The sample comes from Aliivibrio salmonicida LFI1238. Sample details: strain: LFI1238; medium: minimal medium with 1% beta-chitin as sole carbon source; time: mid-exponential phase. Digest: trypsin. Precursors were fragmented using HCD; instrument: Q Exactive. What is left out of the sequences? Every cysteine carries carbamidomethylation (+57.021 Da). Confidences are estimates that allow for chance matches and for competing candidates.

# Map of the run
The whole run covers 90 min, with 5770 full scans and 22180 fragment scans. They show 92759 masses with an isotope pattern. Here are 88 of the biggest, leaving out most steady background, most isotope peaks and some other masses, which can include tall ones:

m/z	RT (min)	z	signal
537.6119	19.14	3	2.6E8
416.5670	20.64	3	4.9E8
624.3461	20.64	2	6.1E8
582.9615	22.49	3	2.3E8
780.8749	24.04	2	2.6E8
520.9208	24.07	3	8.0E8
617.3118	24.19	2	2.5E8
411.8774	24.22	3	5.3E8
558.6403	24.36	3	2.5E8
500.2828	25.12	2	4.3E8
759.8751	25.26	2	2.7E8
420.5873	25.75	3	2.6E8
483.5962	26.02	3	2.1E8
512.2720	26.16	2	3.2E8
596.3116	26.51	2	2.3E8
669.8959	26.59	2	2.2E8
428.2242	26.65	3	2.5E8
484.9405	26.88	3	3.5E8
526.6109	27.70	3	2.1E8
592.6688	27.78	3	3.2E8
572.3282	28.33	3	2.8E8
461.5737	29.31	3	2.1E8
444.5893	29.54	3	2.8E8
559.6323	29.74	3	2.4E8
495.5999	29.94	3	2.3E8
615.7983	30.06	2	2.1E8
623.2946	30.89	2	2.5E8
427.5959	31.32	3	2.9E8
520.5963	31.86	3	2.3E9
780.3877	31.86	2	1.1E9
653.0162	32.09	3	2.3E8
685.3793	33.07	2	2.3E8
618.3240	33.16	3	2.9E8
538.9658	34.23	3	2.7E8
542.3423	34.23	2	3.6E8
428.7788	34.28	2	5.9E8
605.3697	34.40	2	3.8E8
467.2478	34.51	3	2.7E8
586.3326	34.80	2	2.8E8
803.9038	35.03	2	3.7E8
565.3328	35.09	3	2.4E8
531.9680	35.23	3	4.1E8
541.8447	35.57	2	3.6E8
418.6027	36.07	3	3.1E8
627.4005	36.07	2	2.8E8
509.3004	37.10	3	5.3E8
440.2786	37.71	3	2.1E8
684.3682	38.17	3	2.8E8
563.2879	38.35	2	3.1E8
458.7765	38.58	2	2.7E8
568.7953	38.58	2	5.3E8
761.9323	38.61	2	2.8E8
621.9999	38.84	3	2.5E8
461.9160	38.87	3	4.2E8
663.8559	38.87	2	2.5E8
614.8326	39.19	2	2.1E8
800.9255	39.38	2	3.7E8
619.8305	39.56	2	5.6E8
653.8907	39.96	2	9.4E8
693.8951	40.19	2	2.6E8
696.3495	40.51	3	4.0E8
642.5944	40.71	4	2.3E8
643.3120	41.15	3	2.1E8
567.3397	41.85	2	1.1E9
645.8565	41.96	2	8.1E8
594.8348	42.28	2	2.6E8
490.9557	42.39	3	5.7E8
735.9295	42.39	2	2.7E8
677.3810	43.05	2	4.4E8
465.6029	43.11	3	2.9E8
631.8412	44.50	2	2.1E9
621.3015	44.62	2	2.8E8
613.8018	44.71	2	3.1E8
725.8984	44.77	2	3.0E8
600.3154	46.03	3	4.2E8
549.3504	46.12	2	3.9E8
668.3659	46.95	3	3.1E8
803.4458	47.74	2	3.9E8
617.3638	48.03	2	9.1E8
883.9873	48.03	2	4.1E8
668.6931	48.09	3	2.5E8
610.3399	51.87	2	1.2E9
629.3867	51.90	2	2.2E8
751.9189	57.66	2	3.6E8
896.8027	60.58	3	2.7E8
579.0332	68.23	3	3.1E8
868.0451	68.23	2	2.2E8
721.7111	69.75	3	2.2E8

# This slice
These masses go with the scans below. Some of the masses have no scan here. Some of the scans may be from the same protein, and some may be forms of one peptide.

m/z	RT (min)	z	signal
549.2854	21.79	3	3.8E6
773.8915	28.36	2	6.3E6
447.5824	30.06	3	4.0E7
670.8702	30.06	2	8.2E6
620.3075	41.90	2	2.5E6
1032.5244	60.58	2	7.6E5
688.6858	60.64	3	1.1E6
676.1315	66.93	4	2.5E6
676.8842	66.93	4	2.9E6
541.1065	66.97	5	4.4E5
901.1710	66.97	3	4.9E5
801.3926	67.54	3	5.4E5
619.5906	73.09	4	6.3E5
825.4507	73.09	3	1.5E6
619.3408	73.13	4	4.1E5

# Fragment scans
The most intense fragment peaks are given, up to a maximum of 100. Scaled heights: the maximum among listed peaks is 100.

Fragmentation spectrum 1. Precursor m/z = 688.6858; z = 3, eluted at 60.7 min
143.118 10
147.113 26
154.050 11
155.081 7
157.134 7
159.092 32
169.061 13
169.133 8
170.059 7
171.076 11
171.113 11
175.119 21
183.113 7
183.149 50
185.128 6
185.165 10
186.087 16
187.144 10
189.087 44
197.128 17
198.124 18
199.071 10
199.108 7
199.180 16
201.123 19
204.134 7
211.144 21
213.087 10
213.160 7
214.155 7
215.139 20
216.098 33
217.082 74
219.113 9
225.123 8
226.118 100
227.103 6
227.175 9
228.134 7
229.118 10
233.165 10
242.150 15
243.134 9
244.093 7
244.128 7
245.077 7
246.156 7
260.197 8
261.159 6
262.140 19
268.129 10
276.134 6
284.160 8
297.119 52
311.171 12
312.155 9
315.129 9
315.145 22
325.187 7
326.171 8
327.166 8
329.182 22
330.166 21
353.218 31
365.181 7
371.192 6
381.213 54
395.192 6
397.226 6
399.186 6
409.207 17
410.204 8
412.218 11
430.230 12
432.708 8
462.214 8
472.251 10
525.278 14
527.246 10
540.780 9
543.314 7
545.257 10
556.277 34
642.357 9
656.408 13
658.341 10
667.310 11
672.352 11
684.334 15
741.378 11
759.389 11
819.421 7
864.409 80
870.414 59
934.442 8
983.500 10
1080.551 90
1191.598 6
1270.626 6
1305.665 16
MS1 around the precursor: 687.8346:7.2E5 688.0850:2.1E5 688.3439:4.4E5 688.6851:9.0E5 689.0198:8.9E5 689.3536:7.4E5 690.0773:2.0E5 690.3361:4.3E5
Possible sequences:
* SEISQLTPQPIWQFFDK: 0.99
Explained peaks: 147.113 y1+, 262.140 y2+, 409.207 y3+, 556.277 y4+, 684.334 y5+, 870.414 y6+, 983.500 y7+, 1080.551 y8+, 540.780 y8++, 1305.665 y10+, 217.082 b2+, 330.166 b3+, 545.257 b5+, 658.341 b6+, 759.389 b7+, 244.128 y2-H2O+, 667.310 y5-NH3+, 199.071 b2-H2O+, 312.155 b3-H2O+, 399.186 b4-H2O+, 527.246 b5-H2O+, 741.378 b7-H2O+, 189.087 a2+, 311.171 int(ISQ-H2O), 327.166 int(TPQ), 329.182 int(ISQ), 397.226 int(PIW), 430.230 int(SQLT), 462.214 int(WQF), 525.278 int(QPIW), 672.352 int(PIWQF), 819.421 int(PIWQFF), 159.092 immonium W

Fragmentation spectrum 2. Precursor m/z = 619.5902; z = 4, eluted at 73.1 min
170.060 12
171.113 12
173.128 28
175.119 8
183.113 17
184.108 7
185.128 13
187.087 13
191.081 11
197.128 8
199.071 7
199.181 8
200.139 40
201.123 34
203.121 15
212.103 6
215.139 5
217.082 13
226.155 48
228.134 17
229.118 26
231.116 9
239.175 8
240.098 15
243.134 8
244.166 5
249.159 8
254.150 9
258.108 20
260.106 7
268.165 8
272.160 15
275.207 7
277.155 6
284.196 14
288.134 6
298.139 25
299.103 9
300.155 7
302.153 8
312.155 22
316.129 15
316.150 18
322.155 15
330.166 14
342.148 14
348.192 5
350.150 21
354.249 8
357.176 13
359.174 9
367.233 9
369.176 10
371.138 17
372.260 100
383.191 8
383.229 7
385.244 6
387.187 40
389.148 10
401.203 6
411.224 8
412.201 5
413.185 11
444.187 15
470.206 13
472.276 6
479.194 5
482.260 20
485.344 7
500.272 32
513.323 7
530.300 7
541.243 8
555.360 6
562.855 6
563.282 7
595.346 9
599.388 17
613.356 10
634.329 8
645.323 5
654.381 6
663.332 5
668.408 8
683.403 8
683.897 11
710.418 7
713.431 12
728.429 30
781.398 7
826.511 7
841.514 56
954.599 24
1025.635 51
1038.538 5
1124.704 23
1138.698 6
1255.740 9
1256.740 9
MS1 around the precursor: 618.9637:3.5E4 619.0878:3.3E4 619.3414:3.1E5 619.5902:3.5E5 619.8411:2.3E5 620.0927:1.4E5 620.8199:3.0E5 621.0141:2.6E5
Possible sequences:
* IDTVALYWEQMVAILENIPKK isolated at M+1: 0.99
Explained peaks: 275.207 y2+, 372.260 y3+, 485.344 y4+, 599.388 y5+, 728.429 y6+, 841.514 y7+, 954.599 y8+, 1025.635 y9+, 513.323 y9++, 1124.704 y10+, 562.855 y10++, 1255.740 y11+, 229.118 b2+, 330.166 b3+, 500.272 b5+, 613.356 b6+, 354.249 y3-H2O+, 710.418 y6-H2O+, 683.403 y12-H2O++, 683.897 y12-NH3++, 312.155 b3-H2O+, 411.224 b4-H2O+, 482.260 b5-H2O+, 595.346 b6-H2O+, 201.123 a2+, 472.276 a5+, 254.150 int(TVA-H2O), 272.160 int(TVA), 284.196 int(VAL), 298.139 int(DTV-H2O), 302.153 int(MVA), 316.150 int(DTV), 348.192 int(ALY), 357.176 int(LEN), 359.174 int(QMV), 371.138 int(EQM-H2O), 385.244 int(TVAL), 387.187 int(DTVA), 389.148 int(EQM), 444.187 int(WEQ), 479.194 int(YWE), 1256.740 y11+ iso1

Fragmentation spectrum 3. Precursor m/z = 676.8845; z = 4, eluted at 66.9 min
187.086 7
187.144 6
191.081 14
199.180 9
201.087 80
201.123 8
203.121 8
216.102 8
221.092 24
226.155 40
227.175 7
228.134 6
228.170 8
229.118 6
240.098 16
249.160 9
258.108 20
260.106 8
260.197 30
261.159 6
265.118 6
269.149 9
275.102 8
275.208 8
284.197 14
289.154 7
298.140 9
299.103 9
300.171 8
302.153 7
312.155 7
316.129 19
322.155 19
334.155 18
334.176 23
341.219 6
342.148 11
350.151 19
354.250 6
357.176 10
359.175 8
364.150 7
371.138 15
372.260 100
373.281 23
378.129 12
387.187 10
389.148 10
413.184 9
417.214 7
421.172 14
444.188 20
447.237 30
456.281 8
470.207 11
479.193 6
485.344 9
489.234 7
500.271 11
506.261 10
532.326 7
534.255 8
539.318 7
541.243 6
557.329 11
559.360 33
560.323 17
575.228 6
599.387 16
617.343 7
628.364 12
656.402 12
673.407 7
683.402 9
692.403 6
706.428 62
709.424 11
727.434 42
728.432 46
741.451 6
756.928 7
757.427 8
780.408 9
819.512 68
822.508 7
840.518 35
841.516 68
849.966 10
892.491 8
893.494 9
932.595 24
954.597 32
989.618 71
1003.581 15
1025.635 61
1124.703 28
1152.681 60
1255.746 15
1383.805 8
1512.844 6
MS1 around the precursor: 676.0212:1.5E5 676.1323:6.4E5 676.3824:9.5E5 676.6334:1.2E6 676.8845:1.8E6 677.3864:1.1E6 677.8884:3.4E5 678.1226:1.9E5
Possible sequences:
* VKIDTVALYWEQMVAILENIPKK isolated at M+3: 0.99
Explained peaks: 275.208 y2+, 372.260 y3+, 485.344 y4+, 599.387 y5+, 728.432 y6+, 841.516 y7+, 954.597 y8+, 1025.635 y9+, 1124.703 y10+, 1255.746 y11+, 1383.805 y12+, 692.403 y12++, 1512.844 y13+, 756.928 y13++, 849.966 y14++, 228.170 b2+, 456.281 b4+, 557.329 b5+, 656.402 b6+, 727.434 b7+, 840.518 b8+, 1003.581 b9+, 354.250 y3-H2O+, 683.402 y12-H2O++, 539.318 b5-H2O+, 709.424 b7-H2O+, 822.508 b8-H2O+, 284.197 int(VAL), 302.153 int(MVA), 357.176 int(LEN), 359.175 int(QMV), 371.138 int(EQM-H2O), 387.187 int(DTVA), 389.148 int(EQM), 444.188 int(WEQ), 479.193 int(YWE), 575.228 int(WEQM), 757.427 y13++ iso1

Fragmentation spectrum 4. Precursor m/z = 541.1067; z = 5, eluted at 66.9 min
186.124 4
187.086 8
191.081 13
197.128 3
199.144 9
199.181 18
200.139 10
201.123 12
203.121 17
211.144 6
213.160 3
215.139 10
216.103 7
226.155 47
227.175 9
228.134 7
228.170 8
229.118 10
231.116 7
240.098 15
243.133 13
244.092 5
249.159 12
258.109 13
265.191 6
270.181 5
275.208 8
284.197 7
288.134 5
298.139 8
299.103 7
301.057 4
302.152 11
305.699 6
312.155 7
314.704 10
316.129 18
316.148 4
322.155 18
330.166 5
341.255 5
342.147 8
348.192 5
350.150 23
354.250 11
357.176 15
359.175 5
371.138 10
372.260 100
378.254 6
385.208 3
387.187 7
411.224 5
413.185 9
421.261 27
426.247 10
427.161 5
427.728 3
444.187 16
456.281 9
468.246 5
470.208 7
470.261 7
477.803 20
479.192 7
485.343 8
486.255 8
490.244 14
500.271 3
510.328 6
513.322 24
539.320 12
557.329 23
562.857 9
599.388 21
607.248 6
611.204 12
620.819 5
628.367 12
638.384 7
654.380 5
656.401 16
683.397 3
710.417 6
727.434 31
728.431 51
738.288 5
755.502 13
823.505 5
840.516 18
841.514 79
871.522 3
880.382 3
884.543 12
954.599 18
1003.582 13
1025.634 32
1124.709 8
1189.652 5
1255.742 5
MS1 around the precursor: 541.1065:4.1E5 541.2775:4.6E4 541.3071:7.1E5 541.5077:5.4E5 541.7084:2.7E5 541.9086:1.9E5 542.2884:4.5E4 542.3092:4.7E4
Possible sequences:
* VKIDTVALYWEQMVAILENIPKK: 0.99
Explained peaks: 275.208 y2+, 372.260 y3+, 485.343 y4+, 599.388 y5+, 728.431 y6+, 841.514 y7+, 421.261 y7++, 954.599 y8+, 477.803 y8++, 1025.634 y9+, 513.322 y9++, 1124.709 y10+, 562.857 y10++, 1255.742 y11+, 228.170 b2+, 341.255 b3+, 456.281 b4+, 557.329 b5+, 656.401 b6+, 727.434 b7+, 840.516 b8+, 1003.582 b9+, 1189.652 b10+, 354.250 y3-H2O+, 683.397 y12-H2O++, 211.144 b2-NH3+, 539.320 b5-H2O+, 638.384 b6-H2O+, 199.181 int(IL-CO), 200.139 int(NI-CO), 201.123 int(TV), 203.121 int(MV-CO), 215.139 int(LE-CO), 226.155 int(PK), 227.175 int(IL), 228.134 int(NI), 229.118 int(ID), 231.116 int(MV), 240.098 int(EQ-H2O), 243.133 int(LE), 244.092 int(EN), 258.109 int(EQ), 284.197 int(VAL), 288.134 int(WE-CO), 298.139 int(DTV-H2O), 302.152 int(MVA), 312.155 int(IDT-H2O), 316.129 int(WE), 316.148 int(DTV), 322.155 int(YW-CO), 330.166 int(IDT), 348.192 int(ALY), 350.150 int(YW), 357.176 int(LEN), 359.175 int(QMV), 387.187 int(DTVA), 444.187 int(WEQ), 470.261 int(ILEN), 479.192 int(YWE), 607.248 int(YWEQ)

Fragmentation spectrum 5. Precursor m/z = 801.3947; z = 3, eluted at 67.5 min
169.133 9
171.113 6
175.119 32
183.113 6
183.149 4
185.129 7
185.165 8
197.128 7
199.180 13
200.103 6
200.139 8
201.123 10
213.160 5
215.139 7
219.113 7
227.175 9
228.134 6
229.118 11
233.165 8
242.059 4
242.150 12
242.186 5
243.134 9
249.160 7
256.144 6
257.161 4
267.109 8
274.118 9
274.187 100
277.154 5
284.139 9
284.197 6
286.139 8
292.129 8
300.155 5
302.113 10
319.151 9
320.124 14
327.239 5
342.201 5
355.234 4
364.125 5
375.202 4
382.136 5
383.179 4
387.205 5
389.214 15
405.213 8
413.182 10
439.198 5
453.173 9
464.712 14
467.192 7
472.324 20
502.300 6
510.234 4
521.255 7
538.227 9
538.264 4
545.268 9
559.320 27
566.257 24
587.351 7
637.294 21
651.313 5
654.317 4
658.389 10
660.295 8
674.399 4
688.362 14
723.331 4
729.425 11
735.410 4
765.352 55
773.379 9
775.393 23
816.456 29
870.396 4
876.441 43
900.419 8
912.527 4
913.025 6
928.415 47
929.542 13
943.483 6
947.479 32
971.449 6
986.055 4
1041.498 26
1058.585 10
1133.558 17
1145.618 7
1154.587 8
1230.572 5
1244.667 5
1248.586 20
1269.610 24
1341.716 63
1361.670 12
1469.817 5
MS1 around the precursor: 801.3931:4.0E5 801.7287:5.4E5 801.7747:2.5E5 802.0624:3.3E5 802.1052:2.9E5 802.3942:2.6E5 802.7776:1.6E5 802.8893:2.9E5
Possible sequences:
* HEDALAQYIIDWATSEGLDVR: 0.99
Explained peaks: 175.119 y1+, 274.187 y2+, 389.214 y3+, 502.300 y4+, 559.320 y5+, 688.362 y6+, 775.393 y7+, 876.441 y8+, 947.479 y9+, 1133.558 y10+, 1248.586 y11+, 1361.670 y12+, 267.109 b2+, 382.136 b3+, 453.173 b4+, 566.257 b5+, 637.294 b6+, 319.151 b6++, 765.352 b7+, 383.179 b7++, 928.415 b8+, 464.712 b8++, 1041.498 b9+, 521.255 b9++, 1154.587 b10+, 1269.610 b11+, 257.161 y2-NH3+, 1230.572 y11-H2O+, 364.125 b3-H2O+, 538.264 a5+, 900.419 a8+, 171.113 int(GL), 185.129 int(AL), 199.180 int(II-CO), 200.103 int(AQ), 201.123 int(ID-CO), 227.175 int(II), 229.118 int(ID), 249.160 int(YI-CO), 274.118 int(DW-CO), 277.154 int(YI), 286.139 int(GLD), 292.129 int(QY), 300.155 int(DAL), 302.113 int(DW), 342.201 int(IID), 405.213 int(QYI)

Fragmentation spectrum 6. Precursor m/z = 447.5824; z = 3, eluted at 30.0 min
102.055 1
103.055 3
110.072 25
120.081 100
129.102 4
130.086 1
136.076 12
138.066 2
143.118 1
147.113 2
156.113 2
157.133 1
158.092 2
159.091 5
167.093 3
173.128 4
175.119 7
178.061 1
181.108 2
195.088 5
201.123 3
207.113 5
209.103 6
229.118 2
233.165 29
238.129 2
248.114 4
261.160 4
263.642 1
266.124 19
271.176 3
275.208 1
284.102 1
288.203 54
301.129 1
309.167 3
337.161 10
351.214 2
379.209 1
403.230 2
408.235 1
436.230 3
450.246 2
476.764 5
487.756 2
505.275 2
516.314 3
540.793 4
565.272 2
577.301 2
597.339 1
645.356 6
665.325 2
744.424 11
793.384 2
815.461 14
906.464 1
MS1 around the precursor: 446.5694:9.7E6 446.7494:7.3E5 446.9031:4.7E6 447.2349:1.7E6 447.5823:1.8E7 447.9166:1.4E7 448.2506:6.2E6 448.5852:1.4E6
Possible sequences:
* FLAGHAVELDLR: 0.99
Explained peaks: 175.119 y1+, 288.203 y2+, 403.230 y3+, 516.314 y4+, 645.356 y5+, 744.424 y6+, 815.461 y7+, 408.235 y7++, 476.764 y8++, 505.275 y9++, 540.793 y10++, 597.339 y11++, 261.160 b2+, 263.642 b5++, 158.092 y1-NH3+, 271.176 y2-NH3+, 233.165 a2+, 167.093 int(GH-CO), 181.108 int(HA-CO), 195.088 int(GH), 201.123 int(VE-CO), 209.103 int(HA), 229.118 int(VE), 266.124 int(AGH), 337.161 int(AGHA), 379.209 int(LAGH), 102.055 immonium E, 110.072 immonium H, 120.081 immonium F

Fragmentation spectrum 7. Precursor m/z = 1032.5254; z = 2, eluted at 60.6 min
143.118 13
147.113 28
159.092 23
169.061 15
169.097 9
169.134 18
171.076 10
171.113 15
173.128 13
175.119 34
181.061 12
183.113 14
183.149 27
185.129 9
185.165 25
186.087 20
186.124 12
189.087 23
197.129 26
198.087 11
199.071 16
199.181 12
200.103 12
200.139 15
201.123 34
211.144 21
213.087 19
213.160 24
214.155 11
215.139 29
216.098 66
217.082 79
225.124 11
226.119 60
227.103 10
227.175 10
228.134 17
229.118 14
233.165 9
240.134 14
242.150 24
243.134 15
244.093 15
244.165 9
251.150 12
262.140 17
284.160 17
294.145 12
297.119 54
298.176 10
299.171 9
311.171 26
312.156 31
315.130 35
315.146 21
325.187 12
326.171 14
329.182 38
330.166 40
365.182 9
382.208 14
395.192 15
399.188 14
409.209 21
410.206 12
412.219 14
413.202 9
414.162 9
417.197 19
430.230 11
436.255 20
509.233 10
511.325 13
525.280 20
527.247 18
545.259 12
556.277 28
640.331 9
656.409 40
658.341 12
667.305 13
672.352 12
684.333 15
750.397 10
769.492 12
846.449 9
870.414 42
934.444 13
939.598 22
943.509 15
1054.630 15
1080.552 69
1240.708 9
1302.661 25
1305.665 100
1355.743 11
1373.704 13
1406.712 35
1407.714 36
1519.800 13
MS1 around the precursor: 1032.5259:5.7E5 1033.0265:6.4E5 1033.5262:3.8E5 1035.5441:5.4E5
The same neutral mass as scan 1, in a different charge state and at about the same time. The peaks in common include that scan's y1+, y2+, y3+, y4+, y5+, y6+, y8+ and y10+.
Possible sequences:
* SEISQLTPQPIWQFFDK: 0.99
Explained peaks: 147.113 y1+, 262.140 y2+, 409.209 y3+, 556.277 y4+, 684.333 y5+, 870.414 y6+, 1080.552 y8+, 1305.665 y10+, 1406.712 y11+, 1519.800 y12+, 217.082 b2+, 330.166 b3+, 417.197 b4+, 545.259 b5+, 658.341 b6+, 667.305 y5-NH3+, 199.071 b2-H2O+, 312.156 b3-H2O+, 399.188 b4-H2O+, 527.247 b5-H2O+, 640.331 b6-H2O+, 189.087 a2+, 311.171 int(ISQ-H2O), 329.182 int(ISQ), 430.230 int(SQLT), 436.255 int(PQPI), 525.280 int(QPIW), 672.352 int(PIWQF), 750.397 int(PQPIWQ), 159.092 immonium W, 1407.714 y11+ iso1

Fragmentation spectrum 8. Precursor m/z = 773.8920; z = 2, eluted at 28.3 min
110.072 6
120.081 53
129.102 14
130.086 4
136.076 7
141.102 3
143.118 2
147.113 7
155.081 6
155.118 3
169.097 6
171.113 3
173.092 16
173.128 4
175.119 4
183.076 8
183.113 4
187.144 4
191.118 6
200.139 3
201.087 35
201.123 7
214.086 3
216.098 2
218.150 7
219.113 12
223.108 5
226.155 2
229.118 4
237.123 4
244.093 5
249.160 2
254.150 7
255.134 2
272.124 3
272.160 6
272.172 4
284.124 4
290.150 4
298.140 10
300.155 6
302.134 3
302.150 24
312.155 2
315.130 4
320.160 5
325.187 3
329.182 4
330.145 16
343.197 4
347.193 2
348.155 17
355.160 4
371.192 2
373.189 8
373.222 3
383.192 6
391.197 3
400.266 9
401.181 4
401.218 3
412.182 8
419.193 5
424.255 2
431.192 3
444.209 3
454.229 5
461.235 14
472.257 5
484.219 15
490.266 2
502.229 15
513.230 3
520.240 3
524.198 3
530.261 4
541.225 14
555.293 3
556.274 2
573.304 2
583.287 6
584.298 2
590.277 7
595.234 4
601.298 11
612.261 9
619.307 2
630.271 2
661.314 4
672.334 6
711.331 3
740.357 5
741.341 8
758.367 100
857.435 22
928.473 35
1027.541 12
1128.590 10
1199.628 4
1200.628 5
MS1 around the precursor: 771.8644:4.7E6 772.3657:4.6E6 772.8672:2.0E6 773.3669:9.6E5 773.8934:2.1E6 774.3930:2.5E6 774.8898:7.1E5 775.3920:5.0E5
Possible sequences:
* EAFATVAVPAENEAK: 0.99
Explained peaks: 147.113 y1+, 218.150 y2+, 347.193 y3+, 461.235 y4+, 590.277 y5+, 661.314 y6+, 758.367 y7+, 857.435 y8+, 928.473 y9+, 1027.541 y10+, 1128.590 y11+, 1199.628 y12+, 201.087 b2+, 348.155 b3+, 419.193 b4+, 520.240 b5+, 619.307 b6+, 129.102 y1-H2O+, 130.086 y1-NH3+, 200.139 y2-H2O+, 201.123 y2-NH3+, 329.182 y3-H2O+, 444.209 y4-NH3+, 740.357 y7-H2O+, 741.341 y7-NH3+, 183.076 b2-H2O+, 330.145 b3-H2O+, 401.181 b4-H2O+, 502.229 b5-H2O+, 601.298 b6-H2O+, 672.334 b7-H2O+, 173.092 a2+, 320.160 a3+, 391.197 a4+, 141.102 int(PA-CO), 143.118 int(VA-CO), 169.097 int(PA), 171.113 int(VA), 191.118 int(AF-CO), 216.098 int(EN-CO), 219.113 int(AF), 244.093 int(EN), 254.150 int(ATV-H2O), 272.160 int(ATV), 290.150 int(AFA), 298.140 int(PAE), 315.130 int(AEN), 343.197 int(ATVA), 412.182 int(PAEN), 541.225 int(PAENE), 612.261 int(PAENEA), 120.081 immonium F, 1200.628 y12+ iso1

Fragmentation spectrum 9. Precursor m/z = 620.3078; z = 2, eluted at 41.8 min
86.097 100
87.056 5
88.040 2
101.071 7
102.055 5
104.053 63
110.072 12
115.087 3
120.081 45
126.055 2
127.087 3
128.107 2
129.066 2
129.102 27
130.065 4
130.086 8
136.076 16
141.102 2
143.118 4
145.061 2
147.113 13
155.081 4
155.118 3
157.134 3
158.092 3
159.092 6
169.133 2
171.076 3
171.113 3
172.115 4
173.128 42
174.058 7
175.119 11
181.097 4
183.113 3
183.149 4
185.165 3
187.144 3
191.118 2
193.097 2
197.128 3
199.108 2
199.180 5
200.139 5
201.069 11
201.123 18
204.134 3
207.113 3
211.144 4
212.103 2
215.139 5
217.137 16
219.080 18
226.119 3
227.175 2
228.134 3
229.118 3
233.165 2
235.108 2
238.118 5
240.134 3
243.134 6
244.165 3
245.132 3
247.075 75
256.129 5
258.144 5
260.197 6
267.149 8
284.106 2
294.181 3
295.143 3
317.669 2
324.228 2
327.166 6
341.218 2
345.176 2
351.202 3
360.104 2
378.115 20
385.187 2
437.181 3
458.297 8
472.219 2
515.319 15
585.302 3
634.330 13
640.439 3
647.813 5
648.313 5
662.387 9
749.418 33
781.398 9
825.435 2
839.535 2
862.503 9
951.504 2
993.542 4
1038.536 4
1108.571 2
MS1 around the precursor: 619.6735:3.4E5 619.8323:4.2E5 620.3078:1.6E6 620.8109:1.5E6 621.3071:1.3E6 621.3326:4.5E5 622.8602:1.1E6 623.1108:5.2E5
Possible sequences:
* MDMISFGPTIK: 0.99
Explained peaks: 147.113 y1+, 260.197 y2+, 458.297 y4+, 515.319 y5+, 662.387 y6+, 749.418 y7+, 862.503 y8+, 993.542 y9+, 1108.571 y10+, 247.075 b2+, 378.115 b3+, 129.102 y1-H2O+, 130.086 y1-NH3+, 360.104 b3-H2O+, 219.080 a2+, 127.087 int(GP-CO), 155.081 int(GP), 171.113 int(PT-CO), 173.128 int(IS-CO), 181.097 int(PT-H2O), 183.113 int(IS-H2O), 187.144 int(TI-CO), 197.128 int(TI-H2O), 199.108 int(PT), 201.123 int(IS), 207.113 int(SF-CO), 215.139 int(TI), 217.137 int(MI-CO), 235.108 int(SF), 238.118 int(GPT-H2O), 245.132 int(MI), 256.129 int(GPT), 86.097 immonium L/I, 88.040 immonium D, 104.053 immonium M, 120.081 immonium F

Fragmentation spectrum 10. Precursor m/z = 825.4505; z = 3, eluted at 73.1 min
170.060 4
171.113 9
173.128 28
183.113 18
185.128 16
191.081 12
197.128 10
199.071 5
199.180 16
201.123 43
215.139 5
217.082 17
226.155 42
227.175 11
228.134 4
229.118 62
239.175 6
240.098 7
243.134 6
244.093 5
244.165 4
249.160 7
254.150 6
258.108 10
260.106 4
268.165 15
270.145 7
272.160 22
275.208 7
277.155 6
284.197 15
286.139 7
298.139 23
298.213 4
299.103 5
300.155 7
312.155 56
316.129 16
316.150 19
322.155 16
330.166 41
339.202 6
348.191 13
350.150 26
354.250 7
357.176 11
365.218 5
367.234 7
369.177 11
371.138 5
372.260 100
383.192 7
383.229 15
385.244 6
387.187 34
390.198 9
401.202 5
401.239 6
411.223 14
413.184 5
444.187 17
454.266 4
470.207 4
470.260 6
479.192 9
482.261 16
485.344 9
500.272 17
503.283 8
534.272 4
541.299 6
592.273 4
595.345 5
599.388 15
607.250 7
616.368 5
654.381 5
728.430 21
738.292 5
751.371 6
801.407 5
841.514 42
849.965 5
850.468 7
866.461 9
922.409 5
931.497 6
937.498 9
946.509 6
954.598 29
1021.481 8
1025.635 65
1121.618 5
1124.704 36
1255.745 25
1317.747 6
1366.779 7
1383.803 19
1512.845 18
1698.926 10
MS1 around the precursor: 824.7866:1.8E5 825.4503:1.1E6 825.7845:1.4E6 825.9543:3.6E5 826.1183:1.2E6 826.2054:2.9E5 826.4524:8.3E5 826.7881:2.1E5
Relative to scan 4, this peptide measures about 227.17 Da lighter. Shared peaks include scan 4's y4+, y5+, y6+, y7+, y8+, y9+, y10+ and y11+. Moved by the same mass: scan 4's b4+ to 229.118 (b2+ here), b5+ to 330.166 (b3+ here), b7+ to 500.272 (b5+ here).
Possible sequences:
* IDTVALYWEQMVAILENIPKK: 0.99
Explained peaks: 275.208 y2+, 372.260 y3+, 485.344 y4+, 599.388 y5+, 728.430 y6+, 841.514 y7+, 954.598 y8+, 1025.635 y9+, 1124.704 y10+, 1255.745 y11+, 1383.803 y12+, 1512.845 y13+, 1698.926 y14+, 849.965 y14++, 931.497 y15++, 229.118 b2+, 330.166 b3+, 500.272 b5+, 354.250 y3-H2O+, 1366.779 y12-NH3+, 312.155 b3-H2O+, 411.223 b4-H2O+, 482.261 b5-H2O+, 595.345 b6-H2O+, 201.123 a2+, 171.113 int(VA), 185.128 int(AL), 199.071 int(DT-H2O), 215.139 int(LE-CO), 217.082 int(DT), 226.155 int(PK), 228.134 int(NI), 240.098 int(EQ-H2O), 243.134 int(LE), 244.093 int(EN), 249.160 int(LY-CO), 254.150 int(TVA-H2O), 258.108 int(EQ), 260.106 int(QM), 272.160 int(TVA), 277.155 int(LY), 284.197 int(VAL), 298.139 int(DTV-H2O), 298.213 int(AIL), 316.129 int(WE), 316.150 int(DTV), 322.155 int(YW-CO), 348.191 int(ALY), 350.150 int(YW), 357.176 int(LEN), 385.244 int(TVAL), 387.187 int(DTVA), 444.187 int(WEQ), 470.260 int(ILEN), 479.192 int(YWE), 534.272 int(ALYW), 592.273 int(LYWE), 607.250 int(YWEQ), 850.468 y14++ iso1
Likely co-fragmented peptide: LIEEESLKDNTTQVLAVVPVAIASYLLNEK (4+, m/z 825.71): 227.175 b2+, 390.198 y3+, 503.283 y4+, 616.368 y5+, 866.461 y7+, 937.498 y8+, 1121.618 y10+, 1317.747 y12+

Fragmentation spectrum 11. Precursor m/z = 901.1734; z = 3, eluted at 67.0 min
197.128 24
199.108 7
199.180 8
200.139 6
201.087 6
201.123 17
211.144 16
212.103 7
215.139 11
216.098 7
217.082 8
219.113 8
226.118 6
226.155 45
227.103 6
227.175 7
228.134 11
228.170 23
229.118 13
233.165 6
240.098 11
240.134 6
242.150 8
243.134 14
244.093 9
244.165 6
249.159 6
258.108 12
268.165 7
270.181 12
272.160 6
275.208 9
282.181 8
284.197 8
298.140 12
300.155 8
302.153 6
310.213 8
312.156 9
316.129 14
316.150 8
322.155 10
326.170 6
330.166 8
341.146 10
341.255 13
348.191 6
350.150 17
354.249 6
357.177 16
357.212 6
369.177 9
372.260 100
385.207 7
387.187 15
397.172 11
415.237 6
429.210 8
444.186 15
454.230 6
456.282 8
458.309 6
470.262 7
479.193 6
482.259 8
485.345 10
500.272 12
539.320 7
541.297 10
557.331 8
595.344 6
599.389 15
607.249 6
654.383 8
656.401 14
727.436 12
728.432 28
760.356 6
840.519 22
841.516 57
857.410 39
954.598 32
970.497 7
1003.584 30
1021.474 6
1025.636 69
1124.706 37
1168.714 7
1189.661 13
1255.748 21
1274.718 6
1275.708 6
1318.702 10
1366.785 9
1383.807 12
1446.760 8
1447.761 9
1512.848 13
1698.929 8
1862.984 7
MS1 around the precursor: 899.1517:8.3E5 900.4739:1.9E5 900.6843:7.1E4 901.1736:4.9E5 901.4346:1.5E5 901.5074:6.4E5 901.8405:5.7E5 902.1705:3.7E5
The same neutral mass as scan 4, at another charge and at about the same time. Recurring here: scan 4's y4+, y5+, y6+, y7+, y8+, y9+, y10+ and y11+.
Possible sequences:
* VKIDTVALYWEQMVAILENIPKK: 0.99
Explained peaks: 275.208 y2+, 372.260 y3+, 485.345 y4+, 599.389 y5+, 728.432 y6+, 841.516 y7+, 954.598 y8+, 1025.636 y9+, 1124.706 y10+, 1255.748 y11+, 1383.807 y12+, 1512.848 y13+, 1698.929 y14+, 228.170 b2+, 341.255 b3+, 456.282 b4+, 557.331 b5+, 656.401 b6+, 727.436 b7+, 840.519 b8+, 1003.584 b9+, 1189.661 b10+, 1318.702 b11+, 1446.760 b12+, 354.249 y3-H2O+, 1366.785 y12-NH3+, 211.144 b2-NH3+, 539.320 b5-H2O+, 199.180 int(IL-CO), 200.139 int(NI-CO), 201.123 int(TV), 215.139 int(LE-CO), 216.098 int(EN-CO), 217.082 int(DT), 226.155 int(PK), 227.175 int(IL), 228.134 int(NI), 229.118 int(ID), 240.098 int(EQ-H2O), 243.134 int(LE), 244.093 int(EN), 258.108 int(EQ), 272.160 int(TVA), 284.197 int(VAL), 298.140 int(DTV-H2O), 302.153 int(MVA), 312.156 int(IDT-H2O), 316.129 int(WE), 316.150 int(DTV), 322.155 int(YW-CO), 330.166 int(IDT), 348.191 int(ALY), 350.150 int(YW), 357.177 int(LEN), 357.212 int(KID), 387.187 int(DTVA), 415.237 int(MVAI), 444.186 int(WEQ), 454.230 int(ENIP), 470.262 int(ILEN), 479.193 int(YWE), 607.249 int(YWEQ), 1447.761 b12+ iso1

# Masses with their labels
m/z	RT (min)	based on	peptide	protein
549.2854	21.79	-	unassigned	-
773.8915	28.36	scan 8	EAFATVAVPAENEAK	Cytosol non-specific dipeptidase (B6EIE7)
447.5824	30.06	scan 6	FLAGHAVELDLR	Cytosol non-specific dipeptidase (B6EIE7)
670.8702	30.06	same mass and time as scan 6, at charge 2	FLAGHAVELDLR	Cytosol non-specific dipeptidase (B6EIE7)
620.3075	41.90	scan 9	MDMISFGPTIK	Cytosol non-specific dipeptidase (B6EIE7)
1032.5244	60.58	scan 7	SEISQLTPQPIWQFFDK	Cytosol non-specific dipeptidase (B6EIE7)
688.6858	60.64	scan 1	SEISQLTPQPIWQFFDK	Cytosol non-specific dipeptidase (B6EIE7)
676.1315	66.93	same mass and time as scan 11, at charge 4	VKIDTVALYWEQMVAILENIPKK	Cytosol non-specific dipeptidase (B6EIE7)
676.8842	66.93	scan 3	VKIDTVALYWEQMVAILENIPKK isolated at M+3	Cytosol non-specific dipeptidase (B6EIE7)
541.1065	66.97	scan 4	VKIDTVALYWEQMVAILENIPKK	Cytosol non-specific dipeptidase (B6EIE7)
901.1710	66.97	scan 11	VKIDTVALYWEQMVAILENIPKK	Cytosol non-specific dipeptidase (B6EIE7)
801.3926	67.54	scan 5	HEDALAQYIIDWATSEGLDVR	Cytosol non-specific dipeptidase (B6EIE7)
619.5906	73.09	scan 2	IDTVALYWEQMVAILENIPKK isolated at M+1	Cytosol non-specific dipeptidase (B6EIE7)
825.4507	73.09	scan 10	IDTVALYWEQMVAILENIPKK	Cytosol non-specific dipeptidase (B6EIE7)
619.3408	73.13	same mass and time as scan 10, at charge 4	IDTVALYWEQMVAILENIPKK	Cytosol non-specific dipeptidase (B6EIE7)

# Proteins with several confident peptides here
- Scans 1, 2, 3, 4, 5, 6, 7, 8, 9, 10 and 11: 7 peptides of Cytosol non-specific dipeptidase (VSAL_I0973, B6EIE7). These scans cover residues 2-18, 28-48, 234-245, 261-275, 443-453 and 462-484 of its 484 residues.